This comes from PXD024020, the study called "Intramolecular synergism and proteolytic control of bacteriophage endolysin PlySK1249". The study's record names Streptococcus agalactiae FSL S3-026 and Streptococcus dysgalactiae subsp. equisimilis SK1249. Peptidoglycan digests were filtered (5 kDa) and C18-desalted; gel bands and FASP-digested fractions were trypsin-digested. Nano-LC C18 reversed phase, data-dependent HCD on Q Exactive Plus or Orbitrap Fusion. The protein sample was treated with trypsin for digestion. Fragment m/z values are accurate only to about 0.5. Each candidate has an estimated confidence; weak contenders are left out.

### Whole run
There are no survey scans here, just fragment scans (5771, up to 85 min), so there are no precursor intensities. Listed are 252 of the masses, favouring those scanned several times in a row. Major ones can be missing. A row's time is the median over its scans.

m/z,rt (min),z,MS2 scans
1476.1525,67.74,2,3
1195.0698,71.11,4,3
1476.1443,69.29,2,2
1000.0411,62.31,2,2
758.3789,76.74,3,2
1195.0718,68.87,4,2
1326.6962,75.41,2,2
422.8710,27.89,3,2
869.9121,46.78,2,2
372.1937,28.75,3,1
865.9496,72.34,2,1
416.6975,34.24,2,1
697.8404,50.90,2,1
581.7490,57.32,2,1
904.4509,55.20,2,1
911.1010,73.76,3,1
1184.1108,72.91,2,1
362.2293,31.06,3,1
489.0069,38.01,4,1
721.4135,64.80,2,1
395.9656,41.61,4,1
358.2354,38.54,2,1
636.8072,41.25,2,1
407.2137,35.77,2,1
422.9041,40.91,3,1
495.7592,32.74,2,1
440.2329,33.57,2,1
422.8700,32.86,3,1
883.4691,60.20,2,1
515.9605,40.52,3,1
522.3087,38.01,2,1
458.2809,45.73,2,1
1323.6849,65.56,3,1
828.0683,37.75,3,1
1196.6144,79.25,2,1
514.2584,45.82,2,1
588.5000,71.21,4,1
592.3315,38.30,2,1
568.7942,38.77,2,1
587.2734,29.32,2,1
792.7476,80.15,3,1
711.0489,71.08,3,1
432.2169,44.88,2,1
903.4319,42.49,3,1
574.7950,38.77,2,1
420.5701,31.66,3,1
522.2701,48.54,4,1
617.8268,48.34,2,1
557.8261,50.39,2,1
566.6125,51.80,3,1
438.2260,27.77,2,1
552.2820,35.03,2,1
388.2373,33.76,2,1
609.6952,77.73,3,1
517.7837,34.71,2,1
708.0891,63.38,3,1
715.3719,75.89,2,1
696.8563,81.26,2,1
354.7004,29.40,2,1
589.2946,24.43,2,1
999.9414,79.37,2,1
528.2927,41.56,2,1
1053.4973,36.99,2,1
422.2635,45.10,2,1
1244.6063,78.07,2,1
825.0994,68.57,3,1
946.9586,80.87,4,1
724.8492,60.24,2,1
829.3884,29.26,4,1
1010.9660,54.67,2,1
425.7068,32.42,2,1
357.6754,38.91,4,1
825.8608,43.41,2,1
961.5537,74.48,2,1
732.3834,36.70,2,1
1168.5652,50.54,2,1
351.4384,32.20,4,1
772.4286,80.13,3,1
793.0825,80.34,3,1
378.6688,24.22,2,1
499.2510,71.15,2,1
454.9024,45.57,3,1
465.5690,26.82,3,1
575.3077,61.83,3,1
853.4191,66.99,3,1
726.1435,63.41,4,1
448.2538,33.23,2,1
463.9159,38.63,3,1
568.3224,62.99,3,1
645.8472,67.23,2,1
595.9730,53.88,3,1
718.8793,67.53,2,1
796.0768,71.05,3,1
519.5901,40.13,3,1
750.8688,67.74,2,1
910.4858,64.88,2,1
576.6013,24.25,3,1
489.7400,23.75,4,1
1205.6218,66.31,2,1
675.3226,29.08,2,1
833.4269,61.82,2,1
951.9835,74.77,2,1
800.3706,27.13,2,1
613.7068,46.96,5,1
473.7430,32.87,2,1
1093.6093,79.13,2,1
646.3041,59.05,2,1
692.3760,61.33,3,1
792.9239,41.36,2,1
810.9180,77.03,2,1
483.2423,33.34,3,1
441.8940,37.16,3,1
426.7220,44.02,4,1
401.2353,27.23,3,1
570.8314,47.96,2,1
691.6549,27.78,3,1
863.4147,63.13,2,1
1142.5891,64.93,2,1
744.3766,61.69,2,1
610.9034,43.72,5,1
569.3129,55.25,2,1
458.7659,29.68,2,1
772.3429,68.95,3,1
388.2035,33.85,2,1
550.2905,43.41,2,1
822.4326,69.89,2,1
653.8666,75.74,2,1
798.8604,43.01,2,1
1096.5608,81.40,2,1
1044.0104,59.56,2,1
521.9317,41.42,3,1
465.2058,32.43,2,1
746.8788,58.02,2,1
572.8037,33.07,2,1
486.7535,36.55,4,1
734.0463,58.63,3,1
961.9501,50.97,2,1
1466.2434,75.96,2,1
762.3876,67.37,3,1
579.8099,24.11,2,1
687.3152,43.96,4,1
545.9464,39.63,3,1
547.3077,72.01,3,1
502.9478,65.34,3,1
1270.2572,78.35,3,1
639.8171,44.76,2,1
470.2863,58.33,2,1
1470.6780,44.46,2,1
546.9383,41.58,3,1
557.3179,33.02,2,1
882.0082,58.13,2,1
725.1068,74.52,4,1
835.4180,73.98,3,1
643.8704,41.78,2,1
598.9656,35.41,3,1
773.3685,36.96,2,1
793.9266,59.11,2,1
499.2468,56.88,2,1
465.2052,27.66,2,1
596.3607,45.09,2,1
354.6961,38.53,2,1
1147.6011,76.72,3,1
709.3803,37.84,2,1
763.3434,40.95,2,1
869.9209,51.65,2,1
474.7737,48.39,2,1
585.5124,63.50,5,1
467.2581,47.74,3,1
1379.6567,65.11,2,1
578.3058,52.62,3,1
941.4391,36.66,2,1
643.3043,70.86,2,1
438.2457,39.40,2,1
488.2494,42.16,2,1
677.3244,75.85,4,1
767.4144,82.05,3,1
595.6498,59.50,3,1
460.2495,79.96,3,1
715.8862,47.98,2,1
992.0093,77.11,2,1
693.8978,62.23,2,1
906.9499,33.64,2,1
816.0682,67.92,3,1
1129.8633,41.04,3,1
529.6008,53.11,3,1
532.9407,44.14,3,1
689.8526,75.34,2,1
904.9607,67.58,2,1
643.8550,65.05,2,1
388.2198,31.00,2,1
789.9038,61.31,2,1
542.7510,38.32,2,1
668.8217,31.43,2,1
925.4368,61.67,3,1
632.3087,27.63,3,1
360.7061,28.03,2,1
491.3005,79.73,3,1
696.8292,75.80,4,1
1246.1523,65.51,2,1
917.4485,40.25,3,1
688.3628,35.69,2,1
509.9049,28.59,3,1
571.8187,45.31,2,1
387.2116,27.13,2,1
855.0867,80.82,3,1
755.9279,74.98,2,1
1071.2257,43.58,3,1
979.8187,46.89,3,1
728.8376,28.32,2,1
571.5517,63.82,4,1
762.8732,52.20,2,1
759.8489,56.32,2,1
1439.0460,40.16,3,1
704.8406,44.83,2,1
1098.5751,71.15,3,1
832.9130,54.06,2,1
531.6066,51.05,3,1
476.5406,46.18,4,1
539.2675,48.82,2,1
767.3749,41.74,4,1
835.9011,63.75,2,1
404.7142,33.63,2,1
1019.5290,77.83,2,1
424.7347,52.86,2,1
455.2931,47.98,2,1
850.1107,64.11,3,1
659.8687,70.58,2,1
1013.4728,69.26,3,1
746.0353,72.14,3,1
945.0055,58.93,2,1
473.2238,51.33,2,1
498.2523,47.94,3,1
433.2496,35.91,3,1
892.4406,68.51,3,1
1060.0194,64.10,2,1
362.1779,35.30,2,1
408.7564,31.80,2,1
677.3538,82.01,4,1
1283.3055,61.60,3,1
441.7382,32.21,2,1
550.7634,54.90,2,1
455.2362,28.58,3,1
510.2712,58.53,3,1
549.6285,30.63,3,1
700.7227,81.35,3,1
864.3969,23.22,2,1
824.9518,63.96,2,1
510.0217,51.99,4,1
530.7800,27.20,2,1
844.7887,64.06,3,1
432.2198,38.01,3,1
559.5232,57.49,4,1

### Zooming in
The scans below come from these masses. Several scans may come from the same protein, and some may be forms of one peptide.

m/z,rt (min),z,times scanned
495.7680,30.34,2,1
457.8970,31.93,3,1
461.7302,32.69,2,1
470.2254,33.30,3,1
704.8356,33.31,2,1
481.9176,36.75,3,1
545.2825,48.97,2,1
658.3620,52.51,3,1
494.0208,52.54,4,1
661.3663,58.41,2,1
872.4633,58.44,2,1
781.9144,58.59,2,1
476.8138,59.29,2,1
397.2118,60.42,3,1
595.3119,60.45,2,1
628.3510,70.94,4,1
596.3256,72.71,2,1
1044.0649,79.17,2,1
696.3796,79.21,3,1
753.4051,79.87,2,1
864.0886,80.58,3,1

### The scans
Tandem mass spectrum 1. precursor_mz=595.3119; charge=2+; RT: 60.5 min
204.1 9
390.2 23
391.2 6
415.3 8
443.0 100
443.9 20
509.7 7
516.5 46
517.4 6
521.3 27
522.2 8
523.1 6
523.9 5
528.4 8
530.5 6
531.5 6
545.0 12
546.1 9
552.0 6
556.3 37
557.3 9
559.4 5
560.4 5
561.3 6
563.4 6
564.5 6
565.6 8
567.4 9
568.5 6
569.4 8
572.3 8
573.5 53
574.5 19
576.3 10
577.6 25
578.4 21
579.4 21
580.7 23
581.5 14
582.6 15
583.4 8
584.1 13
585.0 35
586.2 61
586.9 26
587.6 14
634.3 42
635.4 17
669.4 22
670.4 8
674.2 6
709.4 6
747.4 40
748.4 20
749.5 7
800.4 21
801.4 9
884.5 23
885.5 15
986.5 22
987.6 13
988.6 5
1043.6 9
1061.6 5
Peak labels: y7(2+) 443.0, prec-18(2+) 586.2, y8(2+) 516.5, y5 634.3, y6 747.4, b5 556.3, y4 521.3, y7 884.5, y3 390.2, b8 986.5, b6 669.4, b7 800.4, y6+i 748.4, y5+i 635.4, y7+i 885.5, b8+i 987.6, y9(2+) 545.0, b5+i 557.3, b7+i 801.4, b9 1043.6, y2 204.1, y4+i 522.2, b6+i 670.4, a4 415.3, y3+i 391.2
ID: TGFHIIMWGK
Certainty: near certain
Source protein: S-ribosylhomocysteine lyase (luxS, A0AB74H8K7)

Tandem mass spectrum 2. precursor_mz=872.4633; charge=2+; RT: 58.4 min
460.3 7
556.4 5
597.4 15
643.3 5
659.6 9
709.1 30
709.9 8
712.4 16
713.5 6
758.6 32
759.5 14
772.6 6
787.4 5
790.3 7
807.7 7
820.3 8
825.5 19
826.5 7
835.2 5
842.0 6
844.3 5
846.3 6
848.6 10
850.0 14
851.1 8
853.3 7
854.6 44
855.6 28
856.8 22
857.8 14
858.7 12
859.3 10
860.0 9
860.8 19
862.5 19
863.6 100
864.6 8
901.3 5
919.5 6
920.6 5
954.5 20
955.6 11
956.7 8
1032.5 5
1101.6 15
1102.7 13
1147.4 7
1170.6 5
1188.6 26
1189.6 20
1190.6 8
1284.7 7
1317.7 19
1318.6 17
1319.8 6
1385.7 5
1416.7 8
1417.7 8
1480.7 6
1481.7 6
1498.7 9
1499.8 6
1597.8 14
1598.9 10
Peak labels: prec-18(2+) 863.6, y13(2+) 758.6, y12(2+) 709.1, y10 1188.6, y10+i 1189.6, y8 954.5, y7 825.5, y11 1317.7, y11+i 1318.6, y6 712.4, y5 597.4, y9 1101.6, b14 1597.8, y9+i 1102.7, y8+i 955.6, b14+i 1598.9, y11(2+) 659.6, b13 1498.7, y12+i 1417.7, y12 1416.7, b10 1147.4, y4 460.3, b11 1284.7, b7 790.3, y7+i 826.5, b13-18 1480.7, b8 919.5, y6+i 713.5, b13+i 1499.8, b9 1032.5, b6 643.3, y10-18 1170.6, b12 1385.7, b5 556.4
ID: EVVVESFELDHTIVK
Certainty: near certain
Source protein: S-ribosylhomocysteine lyase (luxS, A0AB74H8K7)

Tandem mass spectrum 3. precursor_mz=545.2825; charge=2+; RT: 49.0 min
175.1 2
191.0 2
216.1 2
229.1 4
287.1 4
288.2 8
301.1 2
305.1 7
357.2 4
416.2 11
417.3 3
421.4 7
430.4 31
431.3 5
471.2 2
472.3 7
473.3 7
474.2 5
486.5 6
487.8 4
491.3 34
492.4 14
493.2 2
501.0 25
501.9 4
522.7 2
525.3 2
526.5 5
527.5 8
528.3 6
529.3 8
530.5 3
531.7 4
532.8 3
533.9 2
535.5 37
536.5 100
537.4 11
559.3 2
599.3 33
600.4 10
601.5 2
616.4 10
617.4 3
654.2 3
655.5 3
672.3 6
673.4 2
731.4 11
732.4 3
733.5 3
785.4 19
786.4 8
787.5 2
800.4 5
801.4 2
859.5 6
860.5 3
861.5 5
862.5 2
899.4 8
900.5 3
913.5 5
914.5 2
Peak labels: -
ID: unassigned

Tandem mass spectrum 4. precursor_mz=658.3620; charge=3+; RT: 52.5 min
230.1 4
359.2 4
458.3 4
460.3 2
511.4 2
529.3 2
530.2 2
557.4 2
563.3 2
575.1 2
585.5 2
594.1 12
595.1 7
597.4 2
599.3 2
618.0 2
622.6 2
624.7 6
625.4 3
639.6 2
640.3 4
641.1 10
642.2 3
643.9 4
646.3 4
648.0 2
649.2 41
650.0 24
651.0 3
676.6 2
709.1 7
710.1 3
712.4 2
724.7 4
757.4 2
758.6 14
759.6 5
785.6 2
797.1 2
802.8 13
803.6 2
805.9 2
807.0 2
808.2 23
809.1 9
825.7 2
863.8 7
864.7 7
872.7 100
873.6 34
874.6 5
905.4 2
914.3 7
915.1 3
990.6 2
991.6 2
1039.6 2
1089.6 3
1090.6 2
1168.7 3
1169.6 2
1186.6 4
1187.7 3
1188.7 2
Compared with scan 2, the neutral mass is about 229.15 Da heavier. Shared peaks include that scan's y4, y5, y6, y12(2+) and y13(2+). Moved by the same mass: that scan's b5 to 785.6 (b7 here).
Peak labels: y15(2+) 872.7, y14(2+) or b14(2+) 808.2, y13(2+) 758.6, y12(2+) 709.1, b2 230.1, b4 458.3, y6 712.4, b5 557.4, b7 785.6, y5 597.4, y4 460.3
ID: TKEVVVESFELDHTIVK
Certainty: near certain
Source protein: S-ribosylhomocysteine lyase (luxS, A0AB74H8K7)

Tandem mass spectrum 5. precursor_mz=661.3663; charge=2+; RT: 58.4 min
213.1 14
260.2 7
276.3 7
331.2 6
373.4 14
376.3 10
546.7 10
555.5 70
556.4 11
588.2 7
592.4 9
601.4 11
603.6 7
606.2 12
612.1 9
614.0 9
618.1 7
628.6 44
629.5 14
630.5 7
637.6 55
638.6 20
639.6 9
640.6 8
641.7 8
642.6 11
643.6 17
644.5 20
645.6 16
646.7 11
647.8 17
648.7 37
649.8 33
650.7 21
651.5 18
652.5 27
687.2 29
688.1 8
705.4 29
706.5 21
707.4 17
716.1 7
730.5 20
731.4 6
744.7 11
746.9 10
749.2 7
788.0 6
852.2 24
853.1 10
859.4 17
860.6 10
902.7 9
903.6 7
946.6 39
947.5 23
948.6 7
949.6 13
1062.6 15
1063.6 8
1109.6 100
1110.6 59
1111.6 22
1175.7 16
Peak labels: y9 1109.6, y9(2+) 555.5, y9+i 1110.6, y8 946.6, prec-18(2+) 652.5, y8+i 947.5, y6 730.5, y7 859.4, b10 1175.7, b9 1062.6, b2 213.1, y3 373.4, b8 949.6, y5 601.4, b3 376.3, y7+i 860.6, b5 592.4, y10(2+) 612.1, b9+i 1063.6, y2 260.2, y6+i 731.4
ID: VLYSEEDIILK
Certainty: near certain
Source protein: Hypoxanthine-guanine phosphoribosyltransferase (hpt, Q8E7Y1)

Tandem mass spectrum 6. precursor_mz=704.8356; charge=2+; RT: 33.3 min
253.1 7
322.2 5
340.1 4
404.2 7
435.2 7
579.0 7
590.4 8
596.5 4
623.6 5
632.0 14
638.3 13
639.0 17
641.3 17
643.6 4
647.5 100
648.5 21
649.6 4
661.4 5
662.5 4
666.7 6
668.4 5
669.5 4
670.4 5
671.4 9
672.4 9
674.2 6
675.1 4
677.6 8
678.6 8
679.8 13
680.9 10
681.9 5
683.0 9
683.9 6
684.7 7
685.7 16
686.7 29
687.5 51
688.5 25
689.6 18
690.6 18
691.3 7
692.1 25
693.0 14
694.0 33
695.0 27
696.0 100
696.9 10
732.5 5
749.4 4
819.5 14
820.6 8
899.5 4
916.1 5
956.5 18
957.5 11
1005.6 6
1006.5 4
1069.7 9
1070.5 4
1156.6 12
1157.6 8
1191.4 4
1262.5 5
Peak labels: y11(2+) 647.5, prec-18(2+) 696.0, y8 956.5, b11(2+) 632.0, y7 819.5, y10 1156.6, y8+i 957.5, y9 1069.7, b5 590.4, y10+i 1157.6, y7+i 820.6, y3 404.2, b2 253.1, b4-18 435.2, y10(2+) 579.0, b9 1005.6, b11 1262.5, y6 732.5, b3-18 322.2, y5 661.4, y9+i 1070.5, b10 1191.4, b3 340.1, b9+i 1006.5
ID: DHSLHSAQEWAK
Certainty: near certain
Source protein: S-ribosylhomocysteine lyase (luxS, A0AB74H8K7)

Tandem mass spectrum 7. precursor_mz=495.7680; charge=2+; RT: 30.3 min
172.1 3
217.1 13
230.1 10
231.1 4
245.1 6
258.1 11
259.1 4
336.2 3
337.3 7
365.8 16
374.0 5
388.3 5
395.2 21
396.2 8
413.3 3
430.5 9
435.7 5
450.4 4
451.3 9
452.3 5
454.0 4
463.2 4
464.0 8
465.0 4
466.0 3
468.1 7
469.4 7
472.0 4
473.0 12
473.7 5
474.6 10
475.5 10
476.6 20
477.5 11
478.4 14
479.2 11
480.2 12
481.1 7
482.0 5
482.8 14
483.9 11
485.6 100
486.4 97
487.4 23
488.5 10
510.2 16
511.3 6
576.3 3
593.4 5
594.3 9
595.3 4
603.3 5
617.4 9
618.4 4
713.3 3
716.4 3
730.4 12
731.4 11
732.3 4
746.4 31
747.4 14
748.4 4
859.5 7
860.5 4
Peak labels: y6 746.4, y6+i 747.4, a2 217.1, y2-17 258.1, y5 617.4, y7(2+) 430.5, y7 859.5, b2 245.1, b5 603.3, y3 388.3, y5+i 618.4, y7+i 860.5, b6 716.4
ID: MLENDIKK
Certainty: near certain
Source protein: Hypoxanthine-guanine phosphoribosyltransferase (hpt, Q8E7Y1)

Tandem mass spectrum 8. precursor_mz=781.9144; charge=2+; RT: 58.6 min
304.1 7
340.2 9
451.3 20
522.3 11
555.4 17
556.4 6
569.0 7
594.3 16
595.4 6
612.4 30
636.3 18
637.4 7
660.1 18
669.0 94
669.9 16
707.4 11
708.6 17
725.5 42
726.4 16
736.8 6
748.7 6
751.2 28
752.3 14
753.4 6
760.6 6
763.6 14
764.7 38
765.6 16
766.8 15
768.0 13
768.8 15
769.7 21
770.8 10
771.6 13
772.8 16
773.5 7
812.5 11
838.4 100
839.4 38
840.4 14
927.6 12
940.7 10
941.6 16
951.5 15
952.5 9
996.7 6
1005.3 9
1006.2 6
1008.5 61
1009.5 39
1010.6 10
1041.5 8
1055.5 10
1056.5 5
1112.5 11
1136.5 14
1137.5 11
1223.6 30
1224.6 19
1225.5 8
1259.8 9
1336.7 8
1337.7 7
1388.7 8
Peak labels: y7 838.4, y12(2+) 669.0, y9 1008.5, b7 725.5, y9+i 1009.5, y7+i 839.4, y11 1223.6, b6 612.4, y6 751.2, y3 451.3, y11+i 1224.6, y5 636.3, b5 555.4, b6-18 594.3, b7+i 726.4, prec-18(2+) 772.8, y8 951.5, y10 1136.5, y6+i 752.3, b9 927.6, b7-18 707.4, y10+i 1137.5, b8 812.5, y4 522.3, b11 1112.5, y8+i 952.5, b12 1259.8, b3 340.2, y12 1336.7, b10 1041.5, b13 1388.7, y2 304.1, y10(2+) 569.0, y5+i 637.4, y12+i 1337.7, b5+i 556.4
ID: LILSQGISDNAFER
Certainty: near certain
Source protein: S-ribosylhomocysteine lyase (luxS, A0AB74H8K7)

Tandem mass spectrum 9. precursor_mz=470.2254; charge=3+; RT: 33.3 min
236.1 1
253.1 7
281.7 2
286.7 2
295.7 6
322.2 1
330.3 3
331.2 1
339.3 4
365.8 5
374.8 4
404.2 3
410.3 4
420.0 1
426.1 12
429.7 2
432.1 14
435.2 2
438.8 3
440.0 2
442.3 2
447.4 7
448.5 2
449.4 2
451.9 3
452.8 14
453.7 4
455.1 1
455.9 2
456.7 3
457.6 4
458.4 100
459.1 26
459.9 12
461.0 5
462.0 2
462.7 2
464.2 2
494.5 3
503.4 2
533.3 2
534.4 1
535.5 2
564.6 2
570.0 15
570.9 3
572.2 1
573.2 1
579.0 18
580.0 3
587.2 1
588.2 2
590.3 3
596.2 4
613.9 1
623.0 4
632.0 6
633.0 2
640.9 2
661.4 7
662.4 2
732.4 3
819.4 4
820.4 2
The same neutral mass as scan 6, in a different charge state and at about the same time. Shared peaks include scan 6's b2, b5, b11(2+), y3, y5, y6, y7 and y10(2+).
Peak labels: y10(2+) 579.0, y10-18(2+) 570.0, y11(3+) 432.1, b2 253.1, y5 661.4, b11(2+) 632.0, y7(2+) 410.3, b6(2+) 339.3, b7(2+) 374.8, y7 819.4, b8(2+) 438.8, b5 590.3, y6 732.4, y3 404.2, y7+i 820.4, b9(2+) 503.4, y5+i 662.4
ID: DHSLHSAQEWAK
Certainty: near certain
Source protein: S-ribosylhomocysteine lyase (luxS, A0AB74H8K7)

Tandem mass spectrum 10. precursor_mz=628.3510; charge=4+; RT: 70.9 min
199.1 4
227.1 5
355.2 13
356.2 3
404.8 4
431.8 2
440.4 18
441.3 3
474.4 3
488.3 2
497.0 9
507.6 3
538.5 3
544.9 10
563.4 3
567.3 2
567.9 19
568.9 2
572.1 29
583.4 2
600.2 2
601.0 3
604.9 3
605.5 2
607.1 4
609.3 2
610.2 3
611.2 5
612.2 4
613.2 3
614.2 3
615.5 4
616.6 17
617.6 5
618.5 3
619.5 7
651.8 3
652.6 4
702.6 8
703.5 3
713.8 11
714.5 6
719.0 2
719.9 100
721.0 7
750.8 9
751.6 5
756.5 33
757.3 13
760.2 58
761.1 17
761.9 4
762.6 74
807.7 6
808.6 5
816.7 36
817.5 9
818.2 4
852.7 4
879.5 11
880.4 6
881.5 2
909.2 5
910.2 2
Peak labels: y20(3+) 719.9, y21(3+) 762.6, y14(2+) 760.2, y15(2+) 816.7, b8(2+) 440.4, y11(2+) 616.6, b3 355.2, b8 879.5, y15(3+) 544.9, b9(2+) 497.0, y13(2+) 702.6, b8+i 880.4, y17(2+) 909.2, b2 227.1, a2 199.1, b3+i 356.2
ID: LIQPNQNAIDTAGLHTIEHLLAK
Certainty: very likely
Source protein: S-ribosylhomocysteine lyase (luxS, A0AB74H8K7)

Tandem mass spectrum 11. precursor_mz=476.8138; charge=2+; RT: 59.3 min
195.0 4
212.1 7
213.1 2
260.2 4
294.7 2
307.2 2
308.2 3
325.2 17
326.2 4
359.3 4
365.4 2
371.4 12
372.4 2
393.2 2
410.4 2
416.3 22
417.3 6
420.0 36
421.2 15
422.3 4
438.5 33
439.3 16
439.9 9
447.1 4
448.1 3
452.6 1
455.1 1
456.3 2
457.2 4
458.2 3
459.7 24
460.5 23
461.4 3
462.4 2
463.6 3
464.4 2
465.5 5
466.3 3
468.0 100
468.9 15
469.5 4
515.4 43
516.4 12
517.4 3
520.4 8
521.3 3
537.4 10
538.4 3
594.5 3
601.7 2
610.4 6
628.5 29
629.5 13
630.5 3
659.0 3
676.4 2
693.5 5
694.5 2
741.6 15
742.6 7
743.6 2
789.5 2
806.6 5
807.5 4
Peak labels: prec-18(2+) 468.0, y5 515.4, y8(2+) 420.0, b4 438.5, y6 628.5, y4 416.3, b3 325.2, y7 741.6, y6+i 629.5, y5+i 516.4, y7(2+) 371.4, b5 537.4, b5-17 520.4, y7+i 742.6, b2 212.1, y4+i 417.3, y6-18 610.4, b8 806.6, b7 693.5, b2-17 195.0, y2 260.2, y3 359.3, b3-17 308.2, b6 594.5, b5+i 538.4, b5-17+i 521.3, b7+i 694.5
ID: NPLLVGVLK
Certainty: near certain
Source protein: Hypoxanthine-guanine phosphoribosyltransferase (hpt, Q8E7Y1)

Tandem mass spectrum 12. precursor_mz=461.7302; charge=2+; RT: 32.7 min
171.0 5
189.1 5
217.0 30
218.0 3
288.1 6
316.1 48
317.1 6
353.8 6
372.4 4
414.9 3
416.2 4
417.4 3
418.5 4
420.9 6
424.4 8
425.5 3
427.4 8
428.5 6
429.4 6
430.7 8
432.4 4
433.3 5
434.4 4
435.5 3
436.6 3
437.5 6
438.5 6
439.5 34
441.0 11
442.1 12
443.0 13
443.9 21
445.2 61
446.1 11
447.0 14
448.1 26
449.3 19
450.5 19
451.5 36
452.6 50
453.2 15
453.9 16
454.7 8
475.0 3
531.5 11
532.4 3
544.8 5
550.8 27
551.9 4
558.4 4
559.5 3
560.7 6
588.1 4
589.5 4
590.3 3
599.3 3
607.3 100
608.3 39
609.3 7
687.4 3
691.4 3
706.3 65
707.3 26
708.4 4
Peak labels: y5 607.3, y6 706.3, prec-18(2+) 452.6, b3 316.1, y5+i 608.3, b2 217.0, y6+i 707.3, a3 288.1, a2 189.1
ID: TDVPAYEK
Certainty: likely
Source protein: arsenate reductase (glutathione/glutaredoxin) (A0A2Z5WB79), if the peptide is right

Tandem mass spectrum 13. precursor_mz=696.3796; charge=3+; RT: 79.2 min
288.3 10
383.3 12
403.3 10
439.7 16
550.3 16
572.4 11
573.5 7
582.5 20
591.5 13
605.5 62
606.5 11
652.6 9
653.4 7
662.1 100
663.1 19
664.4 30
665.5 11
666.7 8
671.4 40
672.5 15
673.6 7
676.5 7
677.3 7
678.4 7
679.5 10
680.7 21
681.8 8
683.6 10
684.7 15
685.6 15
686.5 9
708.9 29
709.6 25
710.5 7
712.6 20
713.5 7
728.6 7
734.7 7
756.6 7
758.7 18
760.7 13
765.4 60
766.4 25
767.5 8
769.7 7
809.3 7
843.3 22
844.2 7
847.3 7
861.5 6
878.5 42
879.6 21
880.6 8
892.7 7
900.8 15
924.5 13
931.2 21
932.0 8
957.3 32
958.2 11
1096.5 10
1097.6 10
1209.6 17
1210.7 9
Peak labels: b13(2+) 662.1, b12(2+) 605.5, y6 765.4, y7 878.5, b6 671.4, b18(2+) 957.3, y5 664.4, y13(2+) 708.9, y6+i 766.4, b16(2+) 843.3, y12(2+) 680.7, y7+i 879.6, y17(2+) 931.2, b14(2+) 712.6, y10(2+) 582.5, y14(2+) 758.7, b12 1209.6, y4 550.3, y7(2+) 439.7, b17(2+) 900.8, b6+i 672.5, b9 924.5, y6(2+) 383.3, y5+i 665.5, b5 572.4, y3 403.3, y2 288.3, b11 1096.5, b12+i 1210.7, b7 728.6, b15(2+) 769.7, y7-17 861.5
ID: LISEEVGPVGDIITNFDIR
Certainty: very likely
Source protein: S-ribosylhomocysteine lyase (luxS, A0AB74H8K7)

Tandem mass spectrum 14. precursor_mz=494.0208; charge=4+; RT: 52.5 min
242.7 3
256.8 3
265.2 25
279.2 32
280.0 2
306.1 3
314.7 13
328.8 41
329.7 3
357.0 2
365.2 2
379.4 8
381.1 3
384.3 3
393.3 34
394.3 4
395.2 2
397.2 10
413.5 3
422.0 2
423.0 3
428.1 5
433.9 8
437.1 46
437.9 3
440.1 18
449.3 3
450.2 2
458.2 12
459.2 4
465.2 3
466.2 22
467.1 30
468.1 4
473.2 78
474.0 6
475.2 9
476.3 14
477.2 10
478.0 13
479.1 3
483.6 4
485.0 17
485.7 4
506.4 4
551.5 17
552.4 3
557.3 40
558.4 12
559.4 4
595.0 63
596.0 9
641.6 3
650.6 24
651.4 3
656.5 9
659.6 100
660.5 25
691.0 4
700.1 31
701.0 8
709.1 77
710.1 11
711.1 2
Same neutral mass as scan 4, in a different charge state and at about the same time. Shared peaks include scan 4's b4, b5 and y12(2+).
Peak labels: y11(2+) 659.6, y12(3+) 473.2, y12(2+) 709.1, y10(2+) 595.0, b8(2+) 437.1, b6(2+) 328.8, b5 557.3, b7(2+) 393.3, b5(2+) 279.2, y11-18(2+) 650.6, y11(3+) or b4-18 440.1, y9(2+) 551.5, y8(2+) 478.0, b5+i 558.4, b4 458.2, y10(3+) 397.2, b6 656.5, b4+i 459.2
ID: TKEVVVESFELDHTIVK
Certainty: near certain
Source protein: S-ribosylhomocysteine lyase (luxS, A0AB74H8K7)

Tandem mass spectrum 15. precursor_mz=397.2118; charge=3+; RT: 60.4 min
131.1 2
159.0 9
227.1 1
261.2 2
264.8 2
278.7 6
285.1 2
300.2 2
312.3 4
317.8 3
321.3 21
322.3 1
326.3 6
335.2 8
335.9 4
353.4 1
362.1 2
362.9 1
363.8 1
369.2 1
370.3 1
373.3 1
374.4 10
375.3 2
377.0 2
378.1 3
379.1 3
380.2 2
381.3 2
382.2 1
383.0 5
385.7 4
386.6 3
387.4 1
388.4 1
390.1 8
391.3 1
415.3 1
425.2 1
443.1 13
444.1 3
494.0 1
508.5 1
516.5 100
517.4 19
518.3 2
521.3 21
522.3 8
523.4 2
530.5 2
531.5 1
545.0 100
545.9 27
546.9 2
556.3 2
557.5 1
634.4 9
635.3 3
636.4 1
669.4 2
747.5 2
Same neutral mass as scan 1, at another charge and at about the same time. Shared peaks include that scan's b5, y3, y4, y5, y8(2+) and y9(2+).
Peak labels: y8(2+) 516.5, y9(2+) 545.0, y4 521.3, b4 443.1, y6(2+) 374.4, y5 634.4, y3 390.1, b6(2+) 335.2, b6-18(2+) 326.3, b5(2+) 278.7, y5(2+) 317.8, y5+i 635.3, b4+i 444.1, b5 556.3, y4(2+) 261.2, y3+i 391.3, b5+i 557.5
ID: TGFHIIMWGK
Certainty: near certain
Source protein: S-ribosylhomocysteine lyase (luxS, A0AB74H8K7)

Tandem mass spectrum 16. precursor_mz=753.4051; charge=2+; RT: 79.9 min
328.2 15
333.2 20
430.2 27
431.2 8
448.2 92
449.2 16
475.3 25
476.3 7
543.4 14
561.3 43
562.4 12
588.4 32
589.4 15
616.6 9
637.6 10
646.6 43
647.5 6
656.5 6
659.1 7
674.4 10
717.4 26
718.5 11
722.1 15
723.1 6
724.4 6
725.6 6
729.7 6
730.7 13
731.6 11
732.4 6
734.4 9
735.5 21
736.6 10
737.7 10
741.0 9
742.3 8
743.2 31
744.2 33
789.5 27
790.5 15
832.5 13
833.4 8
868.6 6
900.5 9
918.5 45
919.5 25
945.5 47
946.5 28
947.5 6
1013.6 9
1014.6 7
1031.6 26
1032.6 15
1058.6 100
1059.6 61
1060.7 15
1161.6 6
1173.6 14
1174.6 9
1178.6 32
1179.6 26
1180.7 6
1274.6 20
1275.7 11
Peak labels: b9 1058.6, y4 448.2, b9+i 1059.6, b8 945.5, y8 918.5, y5 561.3, y11(2+) 646.6, prec-18(2+) 744.2, y10 1178.6, b5 588.4, b8+i 946.5, y7 789.5, y4-18 430.2, y9 1031.6, b6 717.4, y10+i 1179.6, b4 475.3, y8+i 919.5, y3 333.2, b11 1274.6, y4+i 449.2, y7+i 790.5, y9+i 1032.6, b3 328.2, b5+i 589.4, b10 1173.6, b7 832.5, y5+i 562.4, b6+i 718.5, b11+i 1275.7, y6 674.4, y8-18 900.5, b10+i 1174.6, b7+i 833.4, b4+i 476.3, y10-17 1161.6, y6-18 656.5
ID: DVIFIEDIIDTGR
Certainty: very likely
Source protein: Hypoxanthine-guanine phosphoribosyltransferase (hpt, Q8E7Y1)

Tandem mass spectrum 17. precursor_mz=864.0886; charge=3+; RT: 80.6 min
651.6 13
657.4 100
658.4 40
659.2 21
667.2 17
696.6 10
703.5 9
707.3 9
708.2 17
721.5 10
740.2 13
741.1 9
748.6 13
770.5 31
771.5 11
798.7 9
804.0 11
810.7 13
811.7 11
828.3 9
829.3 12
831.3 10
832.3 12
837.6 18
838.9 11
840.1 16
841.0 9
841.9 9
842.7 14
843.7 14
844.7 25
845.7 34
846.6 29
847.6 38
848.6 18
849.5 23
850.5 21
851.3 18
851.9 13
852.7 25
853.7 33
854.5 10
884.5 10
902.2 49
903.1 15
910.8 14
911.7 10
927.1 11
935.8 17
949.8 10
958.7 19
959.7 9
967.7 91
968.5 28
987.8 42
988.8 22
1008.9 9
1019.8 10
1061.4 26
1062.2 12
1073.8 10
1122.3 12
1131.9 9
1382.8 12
Peak labels: y6 657.4, b17(2+) 967.7, b16-18(2+) 902.2, y6+i 658.4, y16(2+) 853.7, y7 770.5, y10 1061.4, b15(2+) 837.6, y17(2+) 935.8, y15(2+) 810.7, y7+i 771.5, b7 884.5, y13(2+) 696.6, b6 721.5, y18(2+) 1008.9
ID: ESLPFFYSDLNTDGSFIPLGENK
Certainty: very likely
Source protein: Probable DNA-directed RNA polymerase subunit delta (rpoE, Q8E7P9)

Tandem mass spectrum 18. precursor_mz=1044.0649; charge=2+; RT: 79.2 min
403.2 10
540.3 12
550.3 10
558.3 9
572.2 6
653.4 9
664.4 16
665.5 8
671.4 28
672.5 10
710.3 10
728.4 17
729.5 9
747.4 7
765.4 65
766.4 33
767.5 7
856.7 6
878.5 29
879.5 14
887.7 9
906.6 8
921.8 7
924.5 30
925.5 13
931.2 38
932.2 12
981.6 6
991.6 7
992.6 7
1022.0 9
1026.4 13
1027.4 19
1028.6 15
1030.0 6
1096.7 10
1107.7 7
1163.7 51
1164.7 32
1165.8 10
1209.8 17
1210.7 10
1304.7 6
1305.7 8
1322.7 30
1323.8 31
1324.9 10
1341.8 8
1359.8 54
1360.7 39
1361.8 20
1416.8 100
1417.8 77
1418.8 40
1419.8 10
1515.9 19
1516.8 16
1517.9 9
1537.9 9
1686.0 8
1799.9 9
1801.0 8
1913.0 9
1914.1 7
The same neutral mass as scan 13, at another charge and at about the same time. The peaks in common include that scan's b11, b12, y3, y4, y5, y6, y7 and y17(2+).
Peak labels: y13 1416.8, y13+i 1417.8, y6 765.4, y12 1359.8, y10 1163.7, y12+i 1360.7, y17(2+) 931.2, y6+i 766.4, y10+i 1164.7, b13+i 1323.8, b9 924.5, b13 1322.7, y7 878.5, b6 671.4, y14 1515.9, b12 1209.8, b7 728.4, y14+i 1516.8, y5 664.4, y7+i 879.5, b9+i 925.5, b6+i 672.5, y4 550.3, b12+i 1210.7, b11 1096.7, y3 403.2, b7-18 710.3, b15 1537.9, b6-18 653.4, b7+i 729.5, y16(2+) 887.7, b18 1913.0, b17 1799.9, y5+i 665.5, y12-18 1341.8, b17+i 1801.0, b9-18 906.6, b13-17 1305.7, y8 991.6, b18+i 1914.1, y6-18 747.4, b10 981.6, b13-18 1304.7, b5 572.2
ID: LISEEVGPVGDIITNFDIR
Certainty: very likely
Source protein: S-ribosylhomocysteine lyase (luxS, A0AB74H8K7)

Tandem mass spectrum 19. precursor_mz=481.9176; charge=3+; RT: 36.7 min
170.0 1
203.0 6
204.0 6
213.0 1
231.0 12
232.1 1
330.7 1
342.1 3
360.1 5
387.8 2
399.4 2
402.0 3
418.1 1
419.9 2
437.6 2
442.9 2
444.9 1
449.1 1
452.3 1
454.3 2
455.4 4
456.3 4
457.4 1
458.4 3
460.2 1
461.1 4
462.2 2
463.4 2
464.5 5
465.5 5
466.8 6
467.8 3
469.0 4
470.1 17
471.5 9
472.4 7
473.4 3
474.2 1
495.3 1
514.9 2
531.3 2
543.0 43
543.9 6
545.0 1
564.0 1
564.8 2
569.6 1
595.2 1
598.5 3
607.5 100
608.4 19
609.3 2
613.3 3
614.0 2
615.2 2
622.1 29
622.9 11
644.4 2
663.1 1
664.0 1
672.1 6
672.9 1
Peak labels: -
ID: unassigned

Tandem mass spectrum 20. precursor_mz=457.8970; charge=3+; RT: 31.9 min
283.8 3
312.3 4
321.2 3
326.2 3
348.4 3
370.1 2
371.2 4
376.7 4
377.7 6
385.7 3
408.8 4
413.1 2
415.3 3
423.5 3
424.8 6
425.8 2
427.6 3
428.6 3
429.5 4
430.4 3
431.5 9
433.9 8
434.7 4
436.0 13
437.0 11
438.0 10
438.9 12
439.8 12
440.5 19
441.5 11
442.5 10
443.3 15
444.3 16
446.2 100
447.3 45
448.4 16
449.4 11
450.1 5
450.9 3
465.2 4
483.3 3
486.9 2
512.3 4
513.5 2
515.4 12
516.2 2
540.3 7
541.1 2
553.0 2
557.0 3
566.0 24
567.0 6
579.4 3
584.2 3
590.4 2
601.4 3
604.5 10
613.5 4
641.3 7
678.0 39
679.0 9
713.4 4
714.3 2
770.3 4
Peak labels: -
ID: unknown

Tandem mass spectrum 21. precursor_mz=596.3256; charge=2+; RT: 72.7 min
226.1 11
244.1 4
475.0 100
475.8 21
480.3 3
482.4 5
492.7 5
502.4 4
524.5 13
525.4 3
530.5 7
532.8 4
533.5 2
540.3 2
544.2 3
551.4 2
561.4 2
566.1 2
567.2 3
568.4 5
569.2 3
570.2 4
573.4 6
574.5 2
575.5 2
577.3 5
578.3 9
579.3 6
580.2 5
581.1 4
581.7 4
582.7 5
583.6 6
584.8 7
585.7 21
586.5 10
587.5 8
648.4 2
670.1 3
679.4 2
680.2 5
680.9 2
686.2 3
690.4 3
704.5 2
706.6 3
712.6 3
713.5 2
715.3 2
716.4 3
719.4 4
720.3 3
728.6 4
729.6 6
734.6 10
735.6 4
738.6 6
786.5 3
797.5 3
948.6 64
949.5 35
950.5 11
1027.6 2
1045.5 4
Peak labels: y8(2+) 475.0, y8 948.6, y8+i 949.5, y9(2+) 524.5, b3-18 226.1, y5 573.4, b3 244.1, b10 1045.5, y4 502.4, b7 690.4, y6 704.5, b10-18 1027.6, y5+i 574.5
ID: GSVPFMAELLK
Certainty: near certain
Source protein: Hypoxanthine-guanine phosphoribosyltransferase (hpt, Q8E7Y1)

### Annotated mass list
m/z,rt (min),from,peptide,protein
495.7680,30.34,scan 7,MLENDIKK,hpt
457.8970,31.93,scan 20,unlabelled,-
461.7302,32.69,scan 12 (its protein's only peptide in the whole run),TDVPAYEK (uncertain),"arsenate reductase (glutathione/glutaredoxin) (A0A2Z5WB79), if the peptide is right (rests on one peptide)"
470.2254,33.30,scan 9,DHSLHSAQEWAK,luxS
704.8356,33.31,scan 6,DHSLHSAQEWAK,luxS
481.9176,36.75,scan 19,unlabelled,-
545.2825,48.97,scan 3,unlabelled,-
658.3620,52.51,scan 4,TKEVVVESFELDHTIVK,luxS
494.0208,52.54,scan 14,TKEVVVESFELDHTIVK,luxS
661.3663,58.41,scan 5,VLYSEEDIILK,hpt
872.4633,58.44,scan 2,EVVVESFELDHTIVK,luxS
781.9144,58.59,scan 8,LILSQGISDNAFER,luxS
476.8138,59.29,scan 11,NPLLVGVLK,hpt
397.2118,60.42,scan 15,TGFHIIMWGK,luxS
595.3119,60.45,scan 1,TGFHIIMWGK,luxS
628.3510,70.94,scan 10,LIQPNQNAIDTAGLHTIEHLLAK,luxS
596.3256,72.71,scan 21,GSVPFMAELLK,hpt
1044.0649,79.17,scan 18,LISEEVGPVGDIITNFDIR,luxS
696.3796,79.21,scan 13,LISEEVGPVGDIITNFDIR,luxS
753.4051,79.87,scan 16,DVIFIEDIIDTGR,hpt
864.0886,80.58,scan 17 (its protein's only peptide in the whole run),ESLPFFYSDLNTDGSFIPLGENK,rpoE (rests on one peptide)

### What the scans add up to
- Scans 1, 2, 4, 6, 8, 9, 10, 13, 14, 15 and 18: 7 peptides of S-ribosylhomocysteine lyase (luxS, A0AB74H8K7). These scans cover residues 2-18, 24-65, 84-93 and 132-157 of its 160 residues.
- Scans 5, 7, 11, 16 and 21: 5 peptides of Hypoxanthine-guanine phosphoribosyltransferase (hpt, Q8E7Y1). These scans cover residues 1-19, 35-54 and 94-106 of its 180 residues.